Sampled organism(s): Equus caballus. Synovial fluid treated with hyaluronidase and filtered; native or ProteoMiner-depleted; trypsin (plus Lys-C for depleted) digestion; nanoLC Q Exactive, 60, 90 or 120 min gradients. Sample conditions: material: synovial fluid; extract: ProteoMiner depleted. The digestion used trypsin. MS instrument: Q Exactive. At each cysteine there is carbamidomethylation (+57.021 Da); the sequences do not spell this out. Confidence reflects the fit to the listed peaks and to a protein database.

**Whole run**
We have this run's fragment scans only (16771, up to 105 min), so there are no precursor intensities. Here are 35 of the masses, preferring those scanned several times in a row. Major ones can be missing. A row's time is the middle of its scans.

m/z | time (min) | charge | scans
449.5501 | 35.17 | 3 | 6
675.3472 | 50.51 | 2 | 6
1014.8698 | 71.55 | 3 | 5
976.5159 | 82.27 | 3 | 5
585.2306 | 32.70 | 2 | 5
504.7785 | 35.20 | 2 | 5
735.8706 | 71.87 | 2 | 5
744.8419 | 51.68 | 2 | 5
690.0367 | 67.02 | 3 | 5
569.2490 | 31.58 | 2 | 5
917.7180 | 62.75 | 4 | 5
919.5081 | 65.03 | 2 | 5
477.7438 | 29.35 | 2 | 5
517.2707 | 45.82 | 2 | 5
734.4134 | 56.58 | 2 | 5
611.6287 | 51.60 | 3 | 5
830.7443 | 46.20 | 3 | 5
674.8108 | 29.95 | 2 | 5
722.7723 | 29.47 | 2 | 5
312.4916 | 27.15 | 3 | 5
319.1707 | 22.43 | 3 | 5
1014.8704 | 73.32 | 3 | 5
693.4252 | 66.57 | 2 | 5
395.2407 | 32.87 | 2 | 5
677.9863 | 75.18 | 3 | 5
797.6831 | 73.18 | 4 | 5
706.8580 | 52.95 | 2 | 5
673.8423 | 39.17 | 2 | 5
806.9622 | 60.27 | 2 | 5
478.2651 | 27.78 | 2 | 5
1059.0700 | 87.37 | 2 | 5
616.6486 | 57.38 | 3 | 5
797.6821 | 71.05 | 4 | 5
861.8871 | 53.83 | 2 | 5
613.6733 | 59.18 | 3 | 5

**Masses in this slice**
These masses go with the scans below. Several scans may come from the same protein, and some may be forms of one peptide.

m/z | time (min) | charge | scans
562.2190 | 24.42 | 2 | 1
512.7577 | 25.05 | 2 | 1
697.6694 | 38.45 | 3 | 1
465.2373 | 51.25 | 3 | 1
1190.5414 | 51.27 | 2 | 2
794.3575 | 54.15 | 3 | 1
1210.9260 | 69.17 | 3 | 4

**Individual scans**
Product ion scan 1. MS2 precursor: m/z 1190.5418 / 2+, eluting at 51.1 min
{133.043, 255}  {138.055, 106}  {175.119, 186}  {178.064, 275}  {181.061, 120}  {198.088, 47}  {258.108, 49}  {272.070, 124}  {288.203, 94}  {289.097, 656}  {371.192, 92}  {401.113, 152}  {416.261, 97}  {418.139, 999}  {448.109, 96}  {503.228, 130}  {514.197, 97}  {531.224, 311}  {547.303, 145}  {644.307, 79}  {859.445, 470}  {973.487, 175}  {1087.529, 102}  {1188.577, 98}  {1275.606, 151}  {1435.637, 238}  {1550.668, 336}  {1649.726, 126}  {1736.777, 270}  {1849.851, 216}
Ions assigned:
175.119: y1 +R
288.203: y2 +L
416.261: y3 +Q
547.303: y4 +M
859.445: y7 +PSQ
973.487: y8 +N
1087.529: y9 +N
1188.577: y10 +T
1275.606: y11 +S
1435.637: y12 +C
1550.668: y13 +D
1649.726: y14 +V
1736.777: y15 +S
1849.851: y16 +L
289.097: b2 +CQ
418.139: b3 +E
531.224: b4 +I
644.307: b5 +L
272.070: b2-NH3
401.113: b3-NH3
514.197: b4-NH3
133.043: a1
503.228: a4
258.108: int(QE)
371.192: int(QEI)
Assignment: CQEILSVDCSTNNPSQMQLR
ID confidence: 99%

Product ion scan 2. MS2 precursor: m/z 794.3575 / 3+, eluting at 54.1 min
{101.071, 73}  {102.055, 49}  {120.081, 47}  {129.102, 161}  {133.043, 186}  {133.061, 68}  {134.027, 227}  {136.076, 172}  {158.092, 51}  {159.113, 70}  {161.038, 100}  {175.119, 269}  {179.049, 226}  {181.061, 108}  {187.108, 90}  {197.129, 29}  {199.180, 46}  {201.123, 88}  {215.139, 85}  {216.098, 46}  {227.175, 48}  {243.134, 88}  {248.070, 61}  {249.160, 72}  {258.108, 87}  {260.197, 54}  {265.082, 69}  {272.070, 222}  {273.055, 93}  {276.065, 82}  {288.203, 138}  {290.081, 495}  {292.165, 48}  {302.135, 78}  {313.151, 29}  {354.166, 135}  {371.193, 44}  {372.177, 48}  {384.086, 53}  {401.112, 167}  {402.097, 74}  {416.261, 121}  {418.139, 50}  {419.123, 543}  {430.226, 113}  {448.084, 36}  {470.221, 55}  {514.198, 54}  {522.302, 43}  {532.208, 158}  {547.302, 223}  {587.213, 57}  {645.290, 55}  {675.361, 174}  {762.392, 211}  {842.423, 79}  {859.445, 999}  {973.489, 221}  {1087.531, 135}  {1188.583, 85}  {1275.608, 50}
Relative to scan 1, the neutral mass is about 0.98 Da heavier. Shared peaks include that scan's y2, y3, y4, y7, y8, y9, y10 and y11. Shifted by that mass: scan 1's b2 to 290.081, b3 to 419.123, b4 to 532.208, b5 to 645.290.
Ions assigned:
175.119: y1 +R
288.203: y2 +L
416.261: y3 +Q
547.302: y4 +M
675.361: y5 +Q
762.392: y6 +S
859.445: y7 +P
430.226: y7++
973.489: y8 +N
1087.531: y9 +N
1188.583: y10 +T
1275.608: y11 +S
290.081: b2 +CQ(deam)
419.123: b3 +E
532.208: b4 +I
645.290: b5 +L
158.092: y1-NH3
842.423: y7-NH3
272.070: b2-H2O
273.055: b2-NH3
401.112: b3-H2O
402.097: b3-NH3
514.198: b4-H2O
133.043: a1
159.113: int(SV-CO)
187.108: int(SV)
199.180: int(IL-CO)
201.123: int(LS)
215.139: int(EI-CO)
216.098: int(TN)
227.175: int(IL)
243.134: int(EI)
248.070: int(CS)
276.065: int(DC)
302.135: int(SVD)
313.151: int(PSQ)
354.166: int(Q(deam)EI-H2O)
372.177: int(Q(deam)EI)
101.071: imm(Q)
102.055: imm(E)
Assignment: CQ(deam)EILSVDCSTNNPSQMQLR
ID confidence: 99%

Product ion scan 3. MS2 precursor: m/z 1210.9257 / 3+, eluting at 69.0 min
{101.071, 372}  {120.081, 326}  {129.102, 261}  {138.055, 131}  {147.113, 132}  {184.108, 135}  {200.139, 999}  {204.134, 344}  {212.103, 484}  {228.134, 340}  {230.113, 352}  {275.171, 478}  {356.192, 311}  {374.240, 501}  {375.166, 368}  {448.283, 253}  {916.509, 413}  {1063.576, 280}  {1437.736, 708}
Ions assigned:
147.113: y1 +K
204.134: y2 +G
275.171: y3 +A
374.240: y4 +V
916.509: y10
1063.576: y11 +F
1437.736: y14 +PNY
228.134: b2 +NI
356.192: b3 +Q
129.102: y1-H2O
200.139: a2
184.108: int(PN-CO)
212.103: int(PN)
230.113: int(TQ)
375.166: int(NYP)
101.071: imm(Q)
120.081: imm(F)
Assignment: NIQFNYPHTSVTDVTQNSFPNYFGGSEIVVAGK
ID confidence: 90%

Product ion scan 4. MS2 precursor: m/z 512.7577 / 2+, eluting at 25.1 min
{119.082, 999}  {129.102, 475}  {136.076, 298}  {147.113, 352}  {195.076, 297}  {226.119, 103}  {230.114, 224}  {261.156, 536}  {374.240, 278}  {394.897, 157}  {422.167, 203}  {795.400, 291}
Ions assigned:
147.113: y1 +K
261.156: y2 +N
374.240: y3 +I
795.400: y7
230.114: b2 +TQ
129.102: y1-H2O
422.167: int(GSNY)
136.076: imm(Y)
Assignment: TQGSNYINK
ID confidence: 99%

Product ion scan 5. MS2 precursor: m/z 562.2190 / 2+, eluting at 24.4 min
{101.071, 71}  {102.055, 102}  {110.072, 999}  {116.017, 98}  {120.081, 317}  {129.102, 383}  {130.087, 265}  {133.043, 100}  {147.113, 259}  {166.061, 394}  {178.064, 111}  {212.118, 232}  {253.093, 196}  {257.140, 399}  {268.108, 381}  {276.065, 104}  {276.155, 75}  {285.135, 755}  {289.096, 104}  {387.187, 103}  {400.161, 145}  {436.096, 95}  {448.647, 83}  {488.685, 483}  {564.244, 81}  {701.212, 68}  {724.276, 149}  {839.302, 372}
Ions assigned:
147.113: y1 +K
276.155: y2 +E
564.244: y4 +CQ
724.276: y5 +C
839.302: y6 +D
488.685: y7++ +H
285.135: b2 +FH
400.161: b3 +D
129.102: y1-H2O
130.087: y1-NH3
387.187: y3-NH3
257.140: a2
253.093: int(HD)
276.065: int(DC)
289.096: int(CQ)
436.096: int(DCC)
101.071: imm(Q)
102.055: imm(E)
110.072: imm(H)
120.081: imm(F)
133.043: imm(C(cam))
Assignment: FHDCCQEK
ID confidence: 99%

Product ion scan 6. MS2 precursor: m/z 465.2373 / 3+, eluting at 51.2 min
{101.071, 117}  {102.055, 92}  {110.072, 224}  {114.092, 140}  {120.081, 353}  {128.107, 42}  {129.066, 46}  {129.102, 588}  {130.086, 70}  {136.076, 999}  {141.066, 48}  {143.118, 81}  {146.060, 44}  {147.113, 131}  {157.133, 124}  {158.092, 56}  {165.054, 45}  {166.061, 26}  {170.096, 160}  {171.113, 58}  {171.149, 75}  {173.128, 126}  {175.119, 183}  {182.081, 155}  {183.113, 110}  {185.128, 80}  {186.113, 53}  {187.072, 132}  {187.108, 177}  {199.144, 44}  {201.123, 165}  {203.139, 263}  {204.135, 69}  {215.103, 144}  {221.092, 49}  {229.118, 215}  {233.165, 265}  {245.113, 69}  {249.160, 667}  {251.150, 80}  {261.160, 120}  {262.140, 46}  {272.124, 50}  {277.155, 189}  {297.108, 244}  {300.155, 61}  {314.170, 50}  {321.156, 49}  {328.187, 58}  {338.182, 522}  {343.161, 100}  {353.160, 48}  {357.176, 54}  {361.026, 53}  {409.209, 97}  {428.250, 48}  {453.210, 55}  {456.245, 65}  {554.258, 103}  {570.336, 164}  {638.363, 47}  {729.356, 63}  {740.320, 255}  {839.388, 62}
Ions assigned:
175.119: y1 +R
338.182: y2 +Y
453.210: y3 +D
554.258: y4 +T
740.320: y6 +GE
839.388: y7 +V
129.066: b2 +GA
357.176: b4 +ID
456.245: b5 +V
158.092: y1-NH3
321.156: y2-NH3
101.071: a2
428.250: a5
300.155: int(AID)
314.170: int(DVV)
328.187: int(IDV)
102.055: imm(E)
136.076: imm(Y)
Assignment: GAIDVVVGETDYR
ID confidence: 99%

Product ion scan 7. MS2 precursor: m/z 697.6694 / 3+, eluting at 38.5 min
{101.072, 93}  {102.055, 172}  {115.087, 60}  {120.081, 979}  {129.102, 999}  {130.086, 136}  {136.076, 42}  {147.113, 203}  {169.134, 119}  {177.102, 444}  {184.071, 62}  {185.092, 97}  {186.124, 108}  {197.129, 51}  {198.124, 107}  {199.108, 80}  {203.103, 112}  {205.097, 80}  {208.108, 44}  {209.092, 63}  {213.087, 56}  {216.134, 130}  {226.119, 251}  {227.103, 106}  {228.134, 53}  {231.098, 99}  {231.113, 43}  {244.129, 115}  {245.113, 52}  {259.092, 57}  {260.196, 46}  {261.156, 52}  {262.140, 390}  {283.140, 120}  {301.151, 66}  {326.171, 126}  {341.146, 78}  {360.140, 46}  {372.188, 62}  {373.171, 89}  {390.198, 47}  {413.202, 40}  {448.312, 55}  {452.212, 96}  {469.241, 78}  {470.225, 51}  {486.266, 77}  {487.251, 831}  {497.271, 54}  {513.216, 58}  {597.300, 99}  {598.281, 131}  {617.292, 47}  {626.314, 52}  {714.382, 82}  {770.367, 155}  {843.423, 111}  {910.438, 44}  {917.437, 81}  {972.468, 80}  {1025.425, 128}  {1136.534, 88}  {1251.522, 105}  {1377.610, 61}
Ions assigned:
147.113: y1 +K
262.140: y2 +N(deam)
390.198: y3 +Q
487.251: y4 +P
244.129: y4++
714.382: y6 +VQ
843.423: y7 +E
972.468: y8 +E
301.151: b3 +DGK
497.271: b5 +PV
626.314: b6 +E
770.367: b8 +SG
917.437: b9 +F
1377.610: b13
129.102: y1-H2O
130.086: y1-NH3
245.113: y2-NH3
372.188: y3-H2O
373.171: y3-NH3
469.241: y4-H2O
470.225: y4-NH3
598.281: y5-NH3
283.140: b3-H2O
169.134: int(PV-CO)
177.102: int(GF-CO)
185.092: int(TT-H2O)
186.124: int(GK)
197.129: int(PV)
198.124: int(QP-CO)
203.103: int(TT)
205.097: int(GF)
213.087: int(TE-H2O)
226.119: int(QP)
228.134: int(VQ)
231.098: int(TE)
259.092: int(EE)
326.171: int(PVE)
341.146: int(PQN(deam))
360.140: int(TEE)
413.202: int(PVES)
617.292: int(PVESGF)
101.072: imm(Q)
102.055: imm(E)
120.081: imm(F)
Assignment: DGKPVESGFTTEEVQPQN(deam)K
ID confidence: 85%
Other candidates: DGKPVESGFTTEEVQPQ(deam)NK - 10%
The doubt is over which residue is modified.

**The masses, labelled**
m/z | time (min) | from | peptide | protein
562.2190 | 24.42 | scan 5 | FHDCCQEK | Vitamin D-binding protein (F6T0P6)
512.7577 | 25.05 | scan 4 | TQGSNYINK | CLU
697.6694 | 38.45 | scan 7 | DGKPVESGFTTEEVQPQN(deam)K (site uncertain) | IGHM
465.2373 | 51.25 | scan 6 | GAIDVVVGETDYR | C8G
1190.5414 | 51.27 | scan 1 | CQEILSVDCSTNNPSQMQLR | CLU
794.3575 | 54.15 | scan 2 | CQ(deam)EILSVDCSTNNPSQMQLR | CLU
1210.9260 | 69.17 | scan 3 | NIQFNYPHTSVTDVTQNSFPNYFGGSEIVVAGK | ITIH2

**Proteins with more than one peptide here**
- Scans 1, 2 and 4: 2 peptides of Clusterin (CLU, Q29482). These scans cover residues 35-43 and 305-324 of its 449 residues.